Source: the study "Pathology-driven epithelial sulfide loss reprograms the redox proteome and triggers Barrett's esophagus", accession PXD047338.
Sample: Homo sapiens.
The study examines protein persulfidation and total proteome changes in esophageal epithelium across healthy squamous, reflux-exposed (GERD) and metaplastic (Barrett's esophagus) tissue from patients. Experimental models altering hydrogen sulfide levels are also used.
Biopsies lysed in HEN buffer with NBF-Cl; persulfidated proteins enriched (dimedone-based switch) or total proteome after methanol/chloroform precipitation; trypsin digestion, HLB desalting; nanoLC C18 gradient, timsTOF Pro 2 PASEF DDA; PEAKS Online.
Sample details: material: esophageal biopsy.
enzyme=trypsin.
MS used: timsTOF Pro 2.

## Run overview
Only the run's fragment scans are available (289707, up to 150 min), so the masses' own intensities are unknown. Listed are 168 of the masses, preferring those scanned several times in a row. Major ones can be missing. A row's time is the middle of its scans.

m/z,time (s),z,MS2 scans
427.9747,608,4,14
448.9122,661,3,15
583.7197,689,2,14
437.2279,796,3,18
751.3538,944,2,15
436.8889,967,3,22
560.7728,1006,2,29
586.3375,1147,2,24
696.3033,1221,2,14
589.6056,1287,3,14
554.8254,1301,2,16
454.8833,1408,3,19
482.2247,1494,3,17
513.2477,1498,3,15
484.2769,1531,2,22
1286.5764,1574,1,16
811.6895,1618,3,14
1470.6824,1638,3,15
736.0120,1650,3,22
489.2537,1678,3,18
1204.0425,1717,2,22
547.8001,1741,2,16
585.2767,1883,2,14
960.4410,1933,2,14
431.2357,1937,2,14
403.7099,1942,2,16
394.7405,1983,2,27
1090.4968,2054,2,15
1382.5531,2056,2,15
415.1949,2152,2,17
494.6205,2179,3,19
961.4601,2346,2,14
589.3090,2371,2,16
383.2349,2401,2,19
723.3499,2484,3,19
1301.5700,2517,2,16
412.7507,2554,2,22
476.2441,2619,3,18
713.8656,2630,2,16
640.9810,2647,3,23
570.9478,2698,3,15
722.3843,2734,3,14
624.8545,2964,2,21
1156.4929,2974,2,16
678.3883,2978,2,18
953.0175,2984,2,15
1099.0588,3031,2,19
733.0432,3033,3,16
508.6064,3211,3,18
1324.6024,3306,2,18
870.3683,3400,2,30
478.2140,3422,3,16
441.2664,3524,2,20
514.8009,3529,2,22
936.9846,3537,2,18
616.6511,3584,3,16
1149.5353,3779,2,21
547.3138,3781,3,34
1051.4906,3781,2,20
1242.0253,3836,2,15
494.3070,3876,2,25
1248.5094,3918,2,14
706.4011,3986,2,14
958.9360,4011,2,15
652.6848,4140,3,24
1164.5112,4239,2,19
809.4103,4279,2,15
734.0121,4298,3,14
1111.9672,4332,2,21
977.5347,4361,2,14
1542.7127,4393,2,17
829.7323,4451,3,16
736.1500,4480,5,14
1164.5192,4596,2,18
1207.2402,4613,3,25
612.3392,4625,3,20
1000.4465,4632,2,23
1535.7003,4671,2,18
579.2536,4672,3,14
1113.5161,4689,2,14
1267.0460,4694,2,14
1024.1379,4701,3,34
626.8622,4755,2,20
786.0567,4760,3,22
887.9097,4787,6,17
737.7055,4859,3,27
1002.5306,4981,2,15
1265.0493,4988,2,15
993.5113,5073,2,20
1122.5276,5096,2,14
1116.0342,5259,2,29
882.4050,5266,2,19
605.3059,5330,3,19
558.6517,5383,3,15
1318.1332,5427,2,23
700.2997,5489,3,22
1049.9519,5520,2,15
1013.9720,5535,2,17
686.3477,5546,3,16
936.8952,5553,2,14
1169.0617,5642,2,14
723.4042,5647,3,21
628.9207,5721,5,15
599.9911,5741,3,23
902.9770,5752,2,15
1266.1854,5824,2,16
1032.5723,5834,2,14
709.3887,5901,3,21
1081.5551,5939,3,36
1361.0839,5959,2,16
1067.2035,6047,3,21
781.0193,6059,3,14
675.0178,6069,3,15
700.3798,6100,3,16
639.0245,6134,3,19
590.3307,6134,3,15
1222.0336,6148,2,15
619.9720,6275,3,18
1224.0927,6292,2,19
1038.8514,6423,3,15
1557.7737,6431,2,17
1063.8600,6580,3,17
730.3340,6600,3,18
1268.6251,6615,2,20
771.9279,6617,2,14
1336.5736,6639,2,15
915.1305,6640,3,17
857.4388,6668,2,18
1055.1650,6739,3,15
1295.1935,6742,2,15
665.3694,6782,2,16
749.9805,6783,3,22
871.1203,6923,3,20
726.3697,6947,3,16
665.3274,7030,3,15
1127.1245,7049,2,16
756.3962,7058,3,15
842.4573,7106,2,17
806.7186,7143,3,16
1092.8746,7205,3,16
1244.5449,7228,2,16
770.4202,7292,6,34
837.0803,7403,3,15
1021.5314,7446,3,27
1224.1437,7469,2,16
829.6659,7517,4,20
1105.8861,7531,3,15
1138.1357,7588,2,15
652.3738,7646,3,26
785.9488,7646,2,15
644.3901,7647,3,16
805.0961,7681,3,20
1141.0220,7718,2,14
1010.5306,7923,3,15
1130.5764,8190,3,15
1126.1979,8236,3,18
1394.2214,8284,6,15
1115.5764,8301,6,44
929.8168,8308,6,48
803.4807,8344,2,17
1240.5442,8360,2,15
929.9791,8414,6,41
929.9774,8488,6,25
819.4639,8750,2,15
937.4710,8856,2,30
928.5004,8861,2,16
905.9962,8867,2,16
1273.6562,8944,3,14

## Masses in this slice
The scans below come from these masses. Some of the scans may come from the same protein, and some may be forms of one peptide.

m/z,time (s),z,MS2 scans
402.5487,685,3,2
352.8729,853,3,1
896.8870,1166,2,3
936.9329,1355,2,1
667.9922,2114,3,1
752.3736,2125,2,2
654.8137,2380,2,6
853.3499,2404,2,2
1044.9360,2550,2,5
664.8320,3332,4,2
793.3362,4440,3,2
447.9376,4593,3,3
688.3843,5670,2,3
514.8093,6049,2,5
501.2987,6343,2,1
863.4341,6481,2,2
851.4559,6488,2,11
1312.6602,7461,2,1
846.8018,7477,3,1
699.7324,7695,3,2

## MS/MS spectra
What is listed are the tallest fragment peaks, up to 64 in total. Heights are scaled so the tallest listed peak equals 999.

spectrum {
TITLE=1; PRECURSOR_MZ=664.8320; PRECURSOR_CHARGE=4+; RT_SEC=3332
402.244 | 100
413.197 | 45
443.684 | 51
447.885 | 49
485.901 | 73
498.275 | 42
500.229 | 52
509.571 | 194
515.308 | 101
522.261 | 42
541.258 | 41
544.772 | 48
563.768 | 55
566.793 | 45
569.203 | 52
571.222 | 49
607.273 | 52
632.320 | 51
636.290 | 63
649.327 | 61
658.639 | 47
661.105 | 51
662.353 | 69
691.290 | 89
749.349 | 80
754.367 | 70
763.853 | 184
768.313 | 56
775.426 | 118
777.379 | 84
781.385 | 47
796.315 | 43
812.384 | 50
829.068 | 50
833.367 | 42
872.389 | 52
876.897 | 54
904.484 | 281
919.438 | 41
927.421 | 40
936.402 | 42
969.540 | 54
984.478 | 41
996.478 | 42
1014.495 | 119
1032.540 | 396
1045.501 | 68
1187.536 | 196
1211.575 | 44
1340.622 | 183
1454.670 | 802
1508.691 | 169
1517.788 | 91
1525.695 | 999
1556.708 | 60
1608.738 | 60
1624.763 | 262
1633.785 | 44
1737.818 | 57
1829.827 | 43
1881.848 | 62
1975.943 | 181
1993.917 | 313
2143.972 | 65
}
Assigned peaks: y6 at 662.353 | y7 at 775.426 | y8 at 904.484 | b10-H2O at 996.478 | b10 at 1014.495 | y9 at 1032.540 | b14 at 1340.622 | b15 at 1454.670 | b16-NH3 at 1508.691 | b16 at 1525.695 | b17 at 1624.763 | b19 at 1881.848
First choice: GRPAPGFHHGDGPGNAVQEIM(ox)IPASK
Match probability: 90%

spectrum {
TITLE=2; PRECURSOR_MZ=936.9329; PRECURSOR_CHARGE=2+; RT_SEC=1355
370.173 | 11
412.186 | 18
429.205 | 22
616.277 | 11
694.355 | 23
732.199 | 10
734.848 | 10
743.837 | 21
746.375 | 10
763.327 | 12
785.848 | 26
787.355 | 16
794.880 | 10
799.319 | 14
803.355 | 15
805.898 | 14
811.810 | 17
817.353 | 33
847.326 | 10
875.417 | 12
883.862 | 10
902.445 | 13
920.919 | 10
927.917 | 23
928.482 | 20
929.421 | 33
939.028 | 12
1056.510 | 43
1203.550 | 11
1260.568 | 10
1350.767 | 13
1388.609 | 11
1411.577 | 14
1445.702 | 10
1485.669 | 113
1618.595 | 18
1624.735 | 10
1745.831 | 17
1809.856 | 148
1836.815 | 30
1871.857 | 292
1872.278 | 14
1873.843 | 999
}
Assigned peaks: b4-H2O at 370.173 | y4-NH3 at 412.186 | y4 at 429.205 | y7 at 694.355 | b8-H2O at 799.319 | b8 at 817.353 | precursor-H2O²⁺ at 927.917 | y10 at 1056.510 | y11 at 1203.550 | y12 at 1260.568 | y13 at 1388.609 | y14 at 1485.669
First choice: AQTSPQGM(ox)PQHPPAPQGQ
Match probability: 90%

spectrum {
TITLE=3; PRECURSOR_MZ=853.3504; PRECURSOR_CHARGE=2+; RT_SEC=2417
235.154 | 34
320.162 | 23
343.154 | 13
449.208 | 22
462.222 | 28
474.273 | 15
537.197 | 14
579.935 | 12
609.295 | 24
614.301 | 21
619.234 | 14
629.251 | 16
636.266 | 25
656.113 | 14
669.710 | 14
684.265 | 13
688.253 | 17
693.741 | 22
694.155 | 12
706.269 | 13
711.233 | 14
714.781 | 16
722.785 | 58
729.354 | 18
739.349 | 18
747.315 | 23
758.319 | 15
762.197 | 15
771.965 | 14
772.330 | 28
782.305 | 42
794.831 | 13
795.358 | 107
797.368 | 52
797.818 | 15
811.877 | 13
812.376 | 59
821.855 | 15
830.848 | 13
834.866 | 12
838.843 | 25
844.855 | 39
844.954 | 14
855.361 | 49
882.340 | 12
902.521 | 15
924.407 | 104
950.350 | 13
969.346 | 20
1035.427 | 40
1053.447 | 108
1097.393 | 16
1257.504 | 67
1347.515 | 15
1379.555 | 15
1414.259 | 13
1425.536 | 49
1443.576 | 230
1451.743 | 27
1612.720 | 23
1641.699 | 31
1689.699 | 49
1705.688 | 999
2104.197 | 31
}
Assigned peaks: b3 at 320.162 | b4 at 449.208 | y4 at 462.222 | y5 at 609.295 | y11²⁺ at 629.251 | b7 at 782.305 | y7 at 795.358 | precursor-NH3²⁺ at 844.855 | y8 at 924.407 | b9-H2O at 950.350 | y9-H2O at 1035.427 | y9 at 1053.447 | b10 at 1097.393 | y11 at 1257.504 | y13-H2O at 1425.536 | y13 at 1443.576 | precursor at 1705.688
First choice: YVGEGM(ox)EEGEFSEAR
Match probability: 99%

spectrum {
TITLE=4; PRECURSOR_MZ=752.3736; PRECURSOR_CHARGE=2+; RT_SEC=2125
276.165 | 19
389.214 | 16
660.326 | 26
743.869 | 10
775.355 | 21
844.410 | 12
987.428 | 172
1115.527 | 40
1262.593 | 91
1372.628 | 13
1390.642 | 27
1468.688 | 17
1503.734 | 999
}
Assigned peaks: b3 at 389.214 | y6 at 660.326 | precursor-NH3²⁺ at 743.869 | y7 at 775.355 | b7 at 844.410 | y9 at 987.428 | y10 at 1115.527 | y11 at 1262.593 | y12-H2O at 1372.628 | y12 at 1390.642 | precursor at 1503.734
First choice: IQFKPDDGTTPER
Match probability: 99%

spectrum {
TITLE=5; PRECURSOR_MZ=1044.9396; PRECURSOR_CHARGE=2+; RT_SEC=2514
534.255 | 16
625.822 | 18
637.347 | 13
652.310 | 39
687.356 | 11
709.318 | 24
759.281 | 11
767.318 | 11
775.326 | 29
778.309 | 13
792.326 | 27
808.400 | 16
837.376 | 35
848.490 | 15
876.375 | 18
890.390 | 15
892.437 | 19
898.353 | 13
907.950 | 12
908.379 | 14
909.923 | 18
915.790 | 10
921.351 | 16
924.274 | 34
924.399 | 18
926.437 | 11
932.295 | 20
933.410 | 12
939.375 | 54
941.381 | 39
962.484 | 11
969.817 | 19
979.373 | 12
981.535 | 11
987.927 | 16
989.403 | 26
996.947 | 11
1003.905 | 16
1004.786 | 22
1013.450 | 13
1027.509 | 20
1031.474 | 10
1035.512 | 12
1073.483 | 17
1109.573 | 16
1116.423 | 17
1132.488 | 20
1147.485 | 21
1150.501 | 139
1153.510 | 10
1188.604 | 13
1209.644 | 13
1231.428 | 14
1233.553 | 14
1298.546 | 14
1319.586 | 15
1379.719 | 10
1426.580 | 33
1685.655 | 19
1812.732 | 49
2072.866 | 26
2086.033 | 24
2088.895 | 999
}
Assigned peaks: b4 at 534.255 | y5 at 652.310 | y6 at 709.318 | b6-NH3 at 775.326 | y14²⁺ at 778.309 | b6 at 792.326 | y8 at 837.376 | y16-NH3²⁺ at 898.353 | b7-H2O at 921.351 | y9 at 924.399 | b7 at 939.375 | y17-H2O²⁺ at 979.373 | y11-H2O at 1132.488 | y11 at 1150.501 | y13 at 1426.580 | y16 at 1812.732
First choice: IYQEEEM(ox)PESGAGSEFNR
Match probability: 99%

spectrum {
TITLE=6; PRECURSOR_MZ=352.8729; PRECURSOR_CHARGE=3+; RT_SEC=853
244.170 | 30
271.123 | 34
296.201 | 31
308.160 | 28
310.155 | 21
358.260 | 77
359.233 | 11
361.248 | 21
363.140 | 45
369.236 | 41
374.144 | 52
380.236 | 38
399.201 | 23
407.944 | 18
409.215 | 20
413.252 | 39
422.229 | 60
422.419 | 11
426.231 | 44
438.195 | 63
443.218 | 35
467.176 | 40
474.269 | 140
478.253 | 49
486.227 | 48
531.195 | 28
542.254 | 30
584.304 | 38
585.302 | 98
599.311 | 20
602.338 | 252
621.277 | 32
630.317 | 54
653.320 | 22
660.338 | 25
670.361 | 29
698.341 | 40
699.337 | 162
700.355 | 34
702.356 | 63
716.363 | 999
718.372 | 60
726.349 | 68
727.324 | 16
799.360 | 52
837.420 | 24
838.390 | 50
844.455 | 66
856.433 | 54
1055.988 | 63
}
Assigned peaks: y3 at 359.233 | y4 at 474.269 | int KNQD at 486.227 | y5-H2O at 584.304 | y5-NH3 at 585.302 | y6-NH3 at 699.337 | y6 at 716.363 | y7 at 844.455
First choice: VLKNQDLAR
Match probability: 85%
Alternative assignments: something unlisted (15%)

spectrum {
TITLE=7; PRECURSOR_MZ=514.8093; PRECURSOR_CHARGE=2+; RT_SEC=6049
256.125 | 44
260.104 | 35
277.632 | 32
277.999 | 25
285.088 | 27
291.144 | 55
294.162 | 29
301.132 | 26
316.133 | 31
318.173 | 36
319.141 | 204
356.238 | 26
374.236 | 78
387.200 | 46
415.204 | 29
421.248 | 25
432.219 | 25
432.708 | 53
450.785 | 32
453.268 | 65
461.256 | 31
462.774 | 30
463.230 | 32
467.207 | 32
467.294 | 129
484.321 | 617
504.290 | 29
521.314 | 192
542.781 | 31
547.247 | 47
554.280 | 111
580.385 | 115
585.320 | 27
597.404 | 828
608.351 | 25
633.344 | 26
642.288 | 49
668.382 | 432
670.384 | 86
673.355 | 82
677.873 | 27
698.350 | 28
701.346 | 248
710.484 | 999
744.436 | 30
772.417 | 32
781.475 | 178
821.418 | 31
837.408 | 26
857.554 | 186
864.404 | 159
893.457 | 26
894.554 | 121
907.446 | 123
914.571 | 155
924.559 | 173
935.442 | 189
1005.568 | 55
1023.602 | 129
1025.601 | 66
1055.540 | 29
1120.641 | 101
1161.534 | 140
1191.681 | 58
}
Assigned peaks: a3 at 291.144 | b3-H2O at 301.132 | b3 at 319.141 | b4-NH3 at 415.204 | b4 at 432.219 | y4-NH3 at 467.294 | y4 at 484.321 | y5-NH3 at 580.385 | y5 at 597.404 | y6 at 710.484 | y7 at 857.554 | y8 at 914.571
First choice: NGFLLPLVR
Match probability: 99%
Likely co-fragmented peptide: RHPYFYAPELLFFAKR (4+, m/z 514.52): y4 at 521.314 | b4 at 554.280 | y5 at 668.382 | b5 at 701.346 | b6 at 864.404 | y7 at 894.554 | b7 at 935.442 | y9 at 1120.641 | b9 at 1161.534 | y10 at 1191.681

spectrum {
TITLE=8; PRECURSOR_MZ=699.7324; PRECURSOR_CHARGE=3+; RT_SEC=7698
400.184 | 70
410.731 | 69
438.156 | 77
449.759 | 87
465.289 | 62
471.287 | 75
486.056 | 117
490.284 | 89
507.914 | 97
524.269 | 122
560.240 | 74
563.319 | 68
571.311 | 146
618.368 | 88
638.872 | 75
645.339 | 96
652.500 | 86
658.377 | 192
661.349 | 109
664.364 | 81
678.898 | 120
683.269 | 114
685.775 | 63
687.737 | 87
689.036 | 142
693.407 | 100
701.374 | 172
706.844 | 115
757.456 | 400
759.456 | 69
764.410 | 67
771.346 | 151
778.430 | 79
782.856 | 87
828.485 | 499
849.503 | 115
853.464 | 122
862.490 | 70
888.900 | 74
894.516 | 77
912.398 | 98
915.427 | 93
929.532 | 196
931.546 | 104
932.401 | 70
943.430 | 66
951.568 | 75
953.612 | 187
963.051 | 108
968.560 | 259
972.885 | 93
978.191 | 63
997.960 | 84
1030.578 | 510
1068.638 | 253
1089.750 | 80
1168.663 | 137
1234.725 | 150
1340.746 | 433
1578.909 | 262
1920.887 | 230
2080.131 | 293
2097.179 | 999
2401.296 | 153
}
Assigned peaks: y5 at 658.377 | y6 at 757.456 | y7 at 828.485 | y8 at 929.532 | b9 at 968.560 | y9 at 1030.578 | b11 at 1168.663 | b13 at 1340.746 | y15 at 1578.909 | precursor at 2097.179
First choice: FKKDPPLAAVTTAVQELLR
Match probability: 90%

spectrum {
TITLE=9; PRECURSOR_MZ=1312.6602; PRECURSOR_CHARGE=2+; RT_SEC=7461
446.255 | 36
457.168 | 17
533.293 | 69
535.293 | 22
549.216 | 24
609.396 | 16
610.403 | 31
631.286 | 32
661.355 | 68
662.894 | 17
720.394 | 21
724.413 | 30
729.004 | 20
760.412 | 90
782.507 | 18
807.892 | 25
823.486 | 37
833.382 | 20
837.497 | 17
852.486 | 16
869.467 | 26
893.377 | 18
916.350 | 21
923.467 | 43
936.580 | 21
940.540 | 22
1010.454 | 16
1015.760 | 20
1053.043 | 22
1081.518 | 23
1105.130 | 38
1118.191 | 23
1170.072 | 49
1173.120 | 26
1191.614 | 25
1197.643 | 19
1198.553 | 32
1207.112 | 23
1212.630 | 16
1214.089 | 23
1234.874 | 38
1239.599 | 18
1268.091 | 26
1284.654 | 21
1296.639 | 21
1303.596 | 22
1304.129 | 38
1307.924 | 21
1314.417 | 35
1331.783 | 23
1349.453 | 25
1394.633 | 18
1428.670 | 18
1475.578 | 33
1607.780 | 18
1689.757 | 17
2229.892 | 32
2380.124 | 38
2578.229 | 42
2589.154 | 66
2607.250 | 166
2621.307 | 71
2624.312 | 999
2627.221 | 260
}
Assigned peaks: y4 at 446.255 | y5 at 533.293 | b6 at 609.396 | y7 at 661.355 | b7 at 724.413 | y8 at 760.412 | b8 at 823.486 | y9 at 923.467 | b9 at 936.580 | y21²⁺ at 1170.072 | b11 at 1197.643 | precursor-NH3²⁺ at 1304.129 | precursor at 2624.312
First choice: VVSPIIDVINM(ox)DNFQYVGASADLK
Match probability: 90%

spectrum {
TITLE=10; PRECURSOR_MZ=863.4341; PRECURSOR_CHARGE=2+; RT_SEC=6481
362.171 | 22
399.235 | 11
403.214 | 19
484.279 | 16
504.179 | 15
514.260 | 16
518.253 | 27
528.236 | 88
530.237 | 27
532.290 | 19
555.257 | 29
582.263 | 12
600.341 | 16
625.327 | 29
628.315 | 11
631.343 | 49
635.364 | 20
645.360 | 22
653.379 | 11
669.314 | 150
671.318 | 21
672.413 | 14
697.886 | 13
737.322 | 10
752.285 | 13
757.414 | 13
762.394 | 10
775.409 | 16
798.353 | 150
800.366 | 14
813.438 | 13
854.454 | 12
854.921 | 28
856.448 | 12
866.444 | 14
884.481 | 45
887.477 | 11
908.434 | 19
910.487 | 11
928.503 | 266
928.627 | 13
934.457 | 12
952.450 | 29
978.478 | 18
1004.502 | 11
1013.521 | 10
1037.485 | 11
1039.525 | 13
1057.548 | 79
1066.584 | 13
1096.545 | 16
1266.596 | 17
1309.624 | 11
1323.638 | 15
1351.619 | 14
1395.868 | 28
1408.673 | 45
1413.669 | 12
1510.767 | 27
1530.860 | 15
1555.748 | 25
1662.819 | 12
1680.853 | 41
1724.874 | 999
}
Assigned peaks: b4-H2O at 399.235 | y4 at 518.253 | y5 at 631.343 | b6 at 669.314 | b7 at 798.353 | y7-H2O at 813.438 | precursor-NH3²⁺ at 854.921 | y8-H2O at 910.487 | y8 at 928.503 | y9-H2O at 1039.525 | y9 at 1057.548 | y11 at 1309.624 | b12 at 1323.638 | y12 at 1408.673 | y13 at 1555.748
First choice: AVFVDLEPTVIDEVR, carrying an aluminium ion in place of three protons (+23.958 Da) at an undetermined site
Match probability: 90%

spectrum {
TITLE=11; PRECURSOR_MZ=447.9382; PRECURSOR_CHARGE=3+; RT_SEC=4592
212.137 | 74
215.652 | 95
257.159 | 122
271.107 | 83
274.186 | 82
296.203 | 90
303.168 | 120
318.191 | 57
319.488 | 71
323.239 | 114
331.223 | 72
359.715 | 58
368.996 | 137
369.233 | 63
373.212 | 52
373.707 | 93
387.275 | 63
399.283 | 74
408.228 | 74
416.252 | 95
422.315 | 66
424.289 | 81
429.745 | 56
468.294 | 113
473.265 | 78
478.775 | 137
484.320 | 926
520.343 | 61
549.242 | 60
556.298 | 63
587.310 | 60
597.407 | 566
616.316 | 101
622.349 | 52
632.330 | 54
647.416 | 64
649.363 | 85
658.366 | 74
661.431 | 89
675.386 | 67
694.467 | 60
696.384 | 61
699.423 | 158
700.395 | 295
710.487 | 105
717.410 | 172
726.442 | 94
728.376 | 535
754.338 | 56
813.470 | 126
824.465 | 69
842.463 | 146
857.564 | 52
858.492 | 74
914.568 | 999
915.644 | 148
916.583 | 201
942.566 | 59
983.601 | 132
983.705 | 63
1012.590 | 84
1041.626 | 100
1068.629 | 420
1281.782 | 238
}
Against scan 7, this peptide measures about 313.19 Da heavier. Shared peaks include scan 7's y4, y5, y6, y7 and y8. Shifted by that mass: that scan's b3 to 632.330 (b5 here).
Assigned peaks: y2-NH3 at 257.159 | y2 at 274.186 | b6²⁺ at 373.212 | y3 at 387.275 | b7²⁺ at 429.745 | y4 at 484.320 | y5 at 597.407 | b5 at 632.330 | y6 at 710.487 | b6-NH3 at 728.376 | y7 at 857.564 | b7 at 858.492 | y8 at 914.568 | y9-NH3 at 1012.590 | b9 at 1068.629
First choice: RRN(deam)GFLLPLVR
Match probability: 95%

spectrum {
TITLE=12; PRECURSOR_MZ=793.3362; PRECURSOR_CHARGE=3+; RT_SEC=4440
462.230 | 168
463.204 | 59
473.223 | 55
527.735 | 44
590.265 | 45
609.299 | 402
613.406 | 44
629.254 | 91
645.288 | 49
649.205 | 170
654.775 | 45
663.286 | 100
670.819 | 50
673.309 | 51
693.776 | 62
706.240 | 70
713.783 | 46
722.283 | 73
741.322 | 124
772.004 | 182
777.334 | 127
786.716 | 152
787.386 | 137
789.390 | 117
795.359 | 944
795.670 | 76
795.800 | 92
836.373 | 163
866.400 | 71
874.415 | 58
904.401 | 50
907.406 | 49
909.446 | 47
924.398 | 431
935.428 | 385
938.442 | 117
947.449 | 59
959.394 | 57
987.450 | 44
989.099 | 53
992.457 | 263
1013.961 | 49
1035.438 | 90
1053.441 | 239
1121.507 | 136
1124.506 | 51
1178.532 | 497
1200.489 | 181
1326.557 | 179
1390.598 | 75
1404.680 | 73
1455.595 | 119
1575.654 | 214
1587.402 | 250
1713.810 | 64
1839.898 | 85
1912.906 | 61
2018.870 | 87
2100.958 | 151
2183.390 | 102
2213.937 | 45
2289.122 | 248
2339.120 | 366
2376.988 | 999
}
Relative to scan 3, the neutral mass is about 672.30 Da heavier. Shared peaks include that scan's y4, y5, y7, y8, y9 and y11²⁺. Shifted by that mass: scan 3's b3 to 992.457 (b8 here), b4 to 1121.507 (b9 here).
Assigned peaks: y4 at 462.230 | y5 at 609.299 | y11²⁺ at 629.254 | b11²⁺ at 663.286 | b5 at 673.309 | y12²⁺ at 693.776 | y13-NH3²⁺ at 713.783 | y13²⁺ at 722.283 | precursor-CH4SO³⁺ at 772.004 | y7 at 795.359 | b6 at 836.373 | y8 at 924.398 | b7 at 935.428 | b8 at 992.457 | y9-H2O at 1035.438 | y9 at 1053.441 | b9 at 1121.507 | b10 at 1178.532 | y10 at 1200.489 | b12-CH4SO at 1390.598
First choice: AFVHW(diox)YVGEGM(ox)EEGEFSEAR
Match probability: 85%
Alternative assignments: something unlisted (15%)

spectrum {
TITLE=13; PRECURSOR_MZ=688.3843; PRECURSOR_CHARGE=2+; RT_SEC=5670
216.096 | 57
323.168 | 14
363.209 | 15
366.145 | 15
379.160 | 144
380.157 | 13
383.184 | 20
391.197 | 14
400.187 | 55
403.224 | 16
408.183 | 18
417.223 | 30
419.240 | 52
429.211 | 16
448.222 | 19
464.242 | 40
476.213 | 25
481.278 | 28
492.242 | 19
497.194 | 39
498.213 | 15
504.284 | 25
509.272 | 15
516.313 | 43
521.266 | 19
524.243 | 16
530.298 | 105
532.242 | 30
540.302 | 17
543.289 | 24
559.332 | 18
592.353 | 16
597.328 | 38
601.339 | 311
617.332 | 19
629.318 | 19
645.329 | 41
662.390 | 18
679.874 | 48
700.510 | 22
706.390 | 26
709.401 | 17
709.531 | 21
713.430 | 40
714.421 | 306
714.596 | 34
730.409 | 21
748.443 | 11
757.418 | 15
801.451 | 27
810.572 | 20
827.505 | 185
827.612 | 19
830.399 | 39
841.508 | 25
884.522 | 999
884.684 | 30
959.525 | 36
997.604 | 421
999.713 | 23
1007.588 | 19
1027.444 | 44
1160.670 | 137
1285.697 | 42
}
Assigned peaks: b2 at 216.096 | b3 at 379.160 | int NYL at 391.197 | y3-NH3 at 400.187 | y3 at 417.223 | b4 at 492.242 | y4 at 530.298 | b5-NH3 at 532.242 | y5 at 601.339 | b6-NH3 at 645.329 | precursor-NH3²⁺ at 679.874 | y6 at 714.421 | b7-H2O at 757.418 | y7 at 827.505 | y8 at 884.522 | y9 at 997.604 | y10 at 1160.670
First choice: TNYLGLLAINQR
Match probability: 99%

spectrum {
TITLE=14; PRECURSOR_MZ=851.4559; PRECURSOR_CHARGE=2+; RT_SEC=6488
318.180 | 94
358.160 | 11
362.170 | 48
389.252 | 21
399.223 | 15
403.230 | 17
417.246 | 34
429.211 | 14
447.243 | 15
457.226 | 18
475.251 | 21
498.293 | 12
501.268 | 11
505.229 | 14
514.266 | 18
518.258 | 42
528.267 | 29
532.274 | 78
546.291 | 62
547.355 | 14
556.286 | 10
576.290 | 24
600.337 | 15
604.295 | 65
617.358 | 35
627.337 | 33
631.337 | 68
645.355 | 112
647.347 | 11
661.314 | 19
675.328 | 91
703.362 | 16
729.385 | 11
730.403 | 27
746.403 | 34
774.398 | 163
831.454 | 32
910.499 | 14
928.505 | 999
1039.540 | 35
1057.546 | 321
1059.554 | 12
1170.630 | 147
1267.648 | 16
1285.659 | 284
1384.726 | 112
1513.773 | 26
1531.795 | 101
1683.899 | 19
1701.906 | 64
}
Relative to scan 10, this peptide measures about 23.96 Da lighter. Shared peaks include scan 10's y4, y5, y8 and y9. Moved by the same mass: that scan's b6 to 645.355, b7 to 774.398, y11 to 1285.659, y12 to 1384.726, y13 to 1531.795.
Assigned peaks: b3 at 318.180 | int DLE at 358.160 | int FVD at 362.170 | a4 at 389.252 | y3 at 403.230 | b4 at 417.246 | int VDLE at 457.226 | int FVDL at 475.251 | b5-H2O at 514.266 | y4 at 518.258 | b5 at 532.274 | a6 at 617.358 | y5 at 631.337 | b6 at 645.355 | y6 at 730.403 | a7 at 746.403 | b7 at 774.398 | y7 at 831.454 | y8-H2O at 910.499 | y8 at 928.505 | y9-H2O at 1039.540 | y9 at 1057.546 | y10 at 1170.630 | y11-H2O at 1267.648 | y11 at 1285.659 | y12 at 1384.726 | y13-H2O at 1513.773 | y13 at 1531.795 | precursor at 1701.906
First choice: AVFVDLEPTVIDEVR
Match probability: 99%

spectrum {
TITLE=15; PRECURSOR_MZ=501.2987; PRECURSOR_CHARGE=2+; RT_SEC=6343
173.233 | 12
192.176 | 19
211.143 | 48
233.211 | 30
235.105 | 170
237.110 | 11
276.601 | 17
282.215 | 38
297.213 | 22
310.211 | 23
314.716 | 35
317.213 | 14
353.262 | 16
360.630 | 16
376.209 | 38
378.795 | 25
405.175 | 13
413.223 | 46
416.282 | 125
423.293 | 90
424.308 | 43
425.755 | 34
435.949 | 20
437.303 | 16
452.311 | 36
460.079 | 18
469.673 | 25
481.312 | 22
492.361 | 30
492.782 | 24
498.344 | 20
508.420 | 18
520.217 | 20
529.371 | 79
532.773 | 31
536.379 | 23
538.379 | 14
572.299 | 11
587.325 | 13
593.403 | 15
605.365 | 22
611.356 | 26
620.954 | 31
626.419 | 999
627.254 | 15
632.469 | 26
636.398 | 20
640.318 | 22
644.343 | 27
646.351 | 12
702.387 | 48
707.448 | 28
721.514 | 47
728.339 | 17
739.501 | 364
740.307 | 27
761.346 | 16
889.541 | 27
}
Assigned peaks: int LP at 211.143 | a2 at 235.105 | int PLV at 310.211 | y3 at 317.213 | y4 at 416.282 | int LPLV at 423.293 | precursor-NH3²⁺ at 492.782 | y5 at 529.371 | y6 at 626.419 | y7 at 739.501
First choice: DFLPLVLGK
Match probability: 99%

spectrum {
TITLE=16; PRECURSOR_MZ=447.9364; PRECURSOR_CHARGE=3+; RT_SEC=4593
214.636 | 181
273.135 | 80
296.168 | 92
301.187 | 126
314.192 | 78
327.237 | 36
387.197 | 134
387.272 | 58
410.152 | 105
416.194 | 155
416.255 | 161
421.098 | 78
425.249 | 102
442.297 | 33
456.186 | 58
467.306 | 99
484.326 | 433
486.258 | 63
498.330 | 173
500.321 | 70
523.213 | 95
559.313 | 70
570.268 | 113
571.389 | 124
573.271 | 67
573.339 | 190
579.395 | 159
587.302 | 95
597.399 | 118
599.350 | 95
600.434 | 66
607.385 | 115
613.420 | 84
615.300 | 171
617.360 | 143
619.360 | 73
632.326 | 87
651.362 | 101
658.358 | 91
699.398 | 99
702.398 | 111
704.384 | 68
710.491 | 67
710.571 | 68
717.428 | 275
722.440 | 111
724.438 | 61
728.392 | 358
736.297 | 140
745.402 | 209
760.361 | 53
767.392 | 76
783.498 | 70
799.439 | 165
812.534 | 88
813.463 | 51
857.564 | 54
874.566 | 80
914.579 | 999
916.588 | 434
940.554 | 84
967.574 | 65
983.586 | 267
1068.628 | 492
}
Same precursor as scan 11 and at about the same time. Shared peaks include that scan's b5, b9, y3, y4, y5, y6, y7 and y8.
Assigned peaks: y3 at 387.272 | y4-NH3 at 467.306 | y4 at 484.326 | y5 at 597.399 | b5-NH3 at 615.300 | b5 at 632.326 | y6 at 710.491 | b6-NH3 at 728.392 | b6 at 745.402 | y7 at 857.564 | y8 at 914.579 | b9 at 1068.628
First choice: RRN(deam)GFLLPLVR
Match probability: 85%
Alternative assignments: something unlisted (15%)

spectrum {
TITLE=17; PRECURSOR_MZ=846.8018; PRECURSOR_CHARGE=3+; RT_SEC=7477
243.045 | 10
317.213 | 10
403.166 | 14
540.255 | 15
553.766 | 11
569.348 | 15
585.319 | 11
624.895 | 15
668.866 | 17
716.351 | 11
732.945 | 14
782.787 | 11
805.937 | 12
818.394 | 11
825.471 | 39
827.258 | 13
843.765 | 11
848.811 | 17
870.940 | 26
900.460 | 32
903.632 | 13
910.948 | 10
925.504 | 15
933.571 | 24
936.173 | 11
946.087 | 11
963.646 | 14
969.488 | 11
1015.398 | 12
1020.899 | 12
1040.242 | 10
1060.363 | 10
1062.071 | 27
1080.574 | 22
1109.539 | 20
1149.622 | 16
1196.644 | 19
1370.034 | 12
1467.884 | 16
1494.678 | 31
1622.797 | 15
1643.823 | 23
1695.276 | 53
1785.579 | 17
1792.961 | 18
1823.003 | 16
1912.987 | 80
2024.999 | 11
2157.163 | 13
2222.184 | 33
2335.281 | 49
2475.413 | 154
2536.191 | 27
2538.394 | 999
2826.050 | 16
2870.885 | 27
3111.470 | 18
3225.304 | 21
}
Assigned peaks: y3 at 317.213 | b14-NH3²⁺ at 818.394 | precursor-CH4SO³⁺ at 825.471 | b15²⁺ at 900.460 | b18²⁺ at 1062.071 | b21²⁺ at 1196.644 | b16 at 1912.987 | b19 at 2222.184 | b20 at 2335.281 | precursor at 2538.394
First choice: KIM(ox)GAM(ox)VQIITYRDFLPLVLGK
Match probability: 90%

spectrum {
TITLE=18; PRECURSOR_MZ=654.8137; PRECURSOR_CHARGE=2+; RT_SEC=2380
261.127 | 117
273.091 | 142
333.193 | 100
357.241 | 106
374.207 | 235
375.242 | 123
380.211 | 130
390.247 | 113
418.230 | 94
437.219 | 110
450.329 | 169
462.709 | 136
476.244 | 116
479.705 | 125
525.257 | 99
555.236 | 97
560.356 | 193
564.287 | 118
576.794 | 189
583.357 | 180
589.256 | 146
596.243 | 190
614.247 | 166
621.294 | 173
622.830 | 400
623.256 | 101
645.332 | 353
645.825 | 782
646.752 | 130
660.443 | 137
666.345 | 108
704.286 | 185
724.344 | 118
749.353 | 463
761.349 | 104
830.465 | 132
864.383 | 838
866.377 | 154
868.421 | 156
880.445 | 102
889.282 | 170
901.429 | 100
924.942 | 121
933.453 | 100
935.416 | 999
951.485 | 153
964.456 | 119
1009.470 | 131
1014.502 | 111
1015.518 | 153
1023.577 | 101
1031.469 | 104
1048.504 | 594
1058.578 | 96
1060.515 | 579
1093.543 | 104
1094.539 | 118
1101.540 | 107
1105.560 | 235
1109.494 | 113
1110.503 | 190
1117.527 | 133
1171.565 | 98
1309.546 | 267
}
Assigned peaks: b2 at 261.127 | b3 at 374.207 | b8 at 933.453 | y8 at 935.416 | y9-NH3 at 1031.469 | y9 at 1048.504
First choice: M(ox)LLTNTQDNSR
Match probability: 90%

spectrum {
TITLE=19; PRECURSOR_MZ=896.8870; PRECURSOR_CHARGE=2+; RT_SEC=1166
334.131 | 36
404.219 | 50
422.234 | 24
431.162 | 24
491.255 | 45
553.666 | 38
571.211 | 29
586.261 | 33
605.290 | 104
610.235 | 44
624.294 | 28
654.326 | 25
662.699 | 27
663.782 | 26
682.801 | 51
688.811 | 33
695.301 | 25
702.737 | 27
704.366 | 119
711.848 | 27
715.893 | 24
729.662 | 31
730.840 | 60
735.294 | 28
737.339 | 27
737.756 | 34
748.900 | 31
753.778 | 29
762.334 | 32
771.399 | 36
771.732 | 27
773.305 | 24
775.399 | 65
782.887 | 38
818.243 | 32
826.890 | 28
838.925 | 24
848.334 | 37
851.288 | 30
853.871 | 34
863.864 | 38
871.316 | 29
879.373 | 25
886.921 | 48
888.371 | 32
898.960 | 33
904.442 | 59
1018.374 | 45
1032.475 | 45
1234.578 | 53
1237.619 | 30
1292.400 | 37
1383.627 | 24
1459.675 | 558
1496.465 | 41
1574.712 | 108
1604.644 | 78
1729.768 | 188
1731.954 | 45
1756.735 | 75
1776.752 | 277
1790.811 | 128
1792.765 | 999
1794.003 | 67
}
Assigned peaks: y4 at 404.219 | b4 at 431.162 | y5 at 491.255 | y6 at 605.290 | y7 at 704.366 | y8 at 775.399 | b8-H2O at 871.316 | precursor-NH3²⁺ at 888.371 | y9 at 904.442 | b9 at 1018.374 | y14 at 1459.675 | y15 at 1574.712 | precursor at 1792.765
First choice: M(ox)ADPESNQEAVNSSAAR
Match probability: 99%

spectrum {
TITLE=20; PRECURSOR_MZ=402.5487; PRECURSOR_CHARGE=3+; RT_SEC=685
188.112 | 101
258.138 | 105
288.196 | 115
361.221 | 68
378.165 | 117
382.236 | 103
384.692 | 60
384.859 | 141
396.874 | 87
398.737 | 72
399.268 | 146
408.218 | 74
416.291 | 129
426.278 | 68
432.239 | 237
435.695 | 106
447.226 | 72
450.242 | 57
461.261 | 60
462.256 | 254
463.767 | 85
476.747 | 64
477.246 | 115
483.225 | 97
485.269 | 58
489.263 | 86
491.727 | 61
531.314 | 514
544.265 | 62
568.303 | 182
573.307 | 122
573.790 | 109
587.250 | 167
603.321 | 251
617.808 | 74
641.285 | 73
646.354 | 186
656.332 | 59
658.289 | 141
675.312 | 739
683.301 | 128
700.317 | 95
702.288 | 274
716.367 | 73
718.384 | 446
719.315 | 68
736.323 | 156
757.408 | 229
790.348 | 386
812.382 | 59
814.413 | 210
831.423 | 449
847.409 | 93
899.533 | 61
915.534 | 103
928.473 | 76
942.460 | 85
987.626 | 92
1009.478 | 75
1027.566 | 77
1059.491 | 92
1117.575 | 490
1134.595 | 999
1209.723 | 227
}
Assigned peaks: b3²⁺ at 188.112 | precursor-NH3³⁺ at 396.874 | y3-NH3 at 399.268 | y3 at 416.291 | b4 at 432.239 | y8-H2O²⁺ at 485.269 | precursor²⁺ at 603.321 | y5 at 646.354 | b6-NH3 at 658.289 | b6 at 675.312 | b7 at 790.348 | y7-NH3 at 814.413 | y7 at 831.423 | y9-NH3 at 1117.575 | y9 at 1134.595
First choice: AFRGQDDKIR
Match probability: 99%

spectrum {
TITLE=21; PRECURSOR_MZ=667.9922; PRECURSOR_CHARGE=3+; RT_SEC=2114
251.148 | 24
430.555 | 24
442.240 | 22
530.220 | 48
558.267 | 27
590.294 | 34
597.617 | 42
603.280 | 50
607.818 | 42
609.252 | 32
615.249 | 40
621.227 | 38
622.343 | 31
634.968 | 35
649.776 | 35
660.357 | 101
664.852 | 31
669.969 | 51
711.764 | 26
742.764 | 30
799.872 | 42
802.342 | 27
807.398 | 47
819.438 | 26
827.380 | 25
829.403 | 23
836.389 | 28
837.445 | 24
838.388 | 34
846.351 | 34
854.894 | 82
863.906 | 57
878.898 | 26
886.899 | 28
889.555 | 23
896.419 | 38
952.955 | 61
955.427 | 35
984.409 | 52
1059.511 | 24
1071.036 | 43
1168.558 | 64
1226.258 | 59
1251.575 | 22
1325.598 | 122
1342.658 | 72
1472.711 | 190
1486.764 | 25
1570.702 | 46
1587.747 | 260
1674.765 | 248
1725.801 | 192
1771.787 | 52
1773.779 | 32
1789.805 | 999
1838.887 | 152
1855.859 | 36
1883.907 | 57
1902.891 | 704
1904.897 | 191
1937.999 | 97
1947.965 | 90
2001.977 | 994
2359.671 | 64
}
Assigned peaks: int LH at 251.148 | y4-H2O at 442.240 | y17³⁺ at 634.968 | y6 at 660.357 | y11²⁺ at 664.852 | y7 at 807.398 | b15-NH3²⁺ at 827.380 | y16-NH3²⁺ at 886.899 | b12-NH3 at 1325.598 | y13 at 1472.711 | y14-NH3 at 1570.702 | y14 at 1587.747 | y15 at 1674.765 | y16-CH4SO at 1725.801 | y16-H2O at 1771.787 | y16 at 1789.805 | y17-CH4SO at 1838.887 | b17 at 1855.859 | y17 at 1902.891
First choice: VLDSDGSDRLHM(ox)SLQQGK
Match probability: 99%

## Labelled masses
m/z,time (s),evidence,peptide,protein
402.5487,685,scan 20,AFRGQDDKIR,EHD4
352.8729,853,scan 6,VLKNQDLAR,EPX
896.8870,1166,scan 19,M(ox)ADPESNQEAVNSSAAR,TRIP12
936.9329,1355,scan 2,AQTSPQGM(ox)PQHPPAPQGQ,FUBP1
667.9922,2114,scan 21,VLDSDGSDRLHM(ox)SLQQGK,BAIAP2
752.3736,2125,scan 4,IQFKPDDGTTPER,FUBP1
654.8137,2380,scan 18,M(ox)LLTNTQDNSR,VPS13D
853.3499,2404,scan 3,YVGEGM(ox)EEGEFSEAR,TUBA1A (or a close relative)
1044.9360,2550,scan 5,IYQEEEM(ox)PESGAGSEFNR,GTF2F1
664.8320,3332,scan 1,GRPAPGFHHGDGPGNAVQEIM(ox)IPASK,FUBP1
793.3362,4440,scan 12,AFVHW(diox)YVGEGM(ox)EEGEFSEAR,TUBA1A (or a close relative)
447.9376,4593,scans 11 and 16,RRN(deam)GFLLPLVR,EPX
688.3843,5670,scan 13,TNYLGLLAINQR,EPX
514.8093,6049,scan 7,NGFLLPLVR,EPX
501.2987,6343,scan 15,DFLPLVLGK,EPX
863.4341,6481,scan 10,AVFVDLEPTVIDEVR with an aluminium ion in place of three protons (+23.958 Da) (unlocalised),TUBA1A (or a close relative)
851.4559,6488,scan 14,AVFVDLEPTVIDEVR,TUBA1A (or a close relative)
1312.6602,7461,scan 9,VVSPIIDVINM(ox)DNFQYVGASADLK,GALNT2
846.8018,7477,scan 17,KIM(ox)GAM(ox)VQIITYRDFLPLVLGK,EPX
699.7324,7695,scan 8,FKKDPPLAAVTTAVQELLR,SKIC2

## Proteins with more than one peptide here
- Scans 1, 2 and 4: 3 peptides of Far upstream element-binding protein 1 (FUBP1, Q96AE4). These scans cover residues 171-196, 309-321 and 627-644 of its 644 residues.
- Scans 3, 10, 12 and 14: 3 peptides of Tubulin alpha-1A chain (TUBA1A, Q71U36). These scans cover residues 65-79 and 403-422 of its 451 residues. Each could also come from a close relative.
- Scans 6, 7, 11, 13, 15, 16 and 17: 6 peptides of Eosinophil peroxidase (EPX, P11678). These scans cover residues 190-200, 329-340, 420-441 and 592-600 of its 715 residues.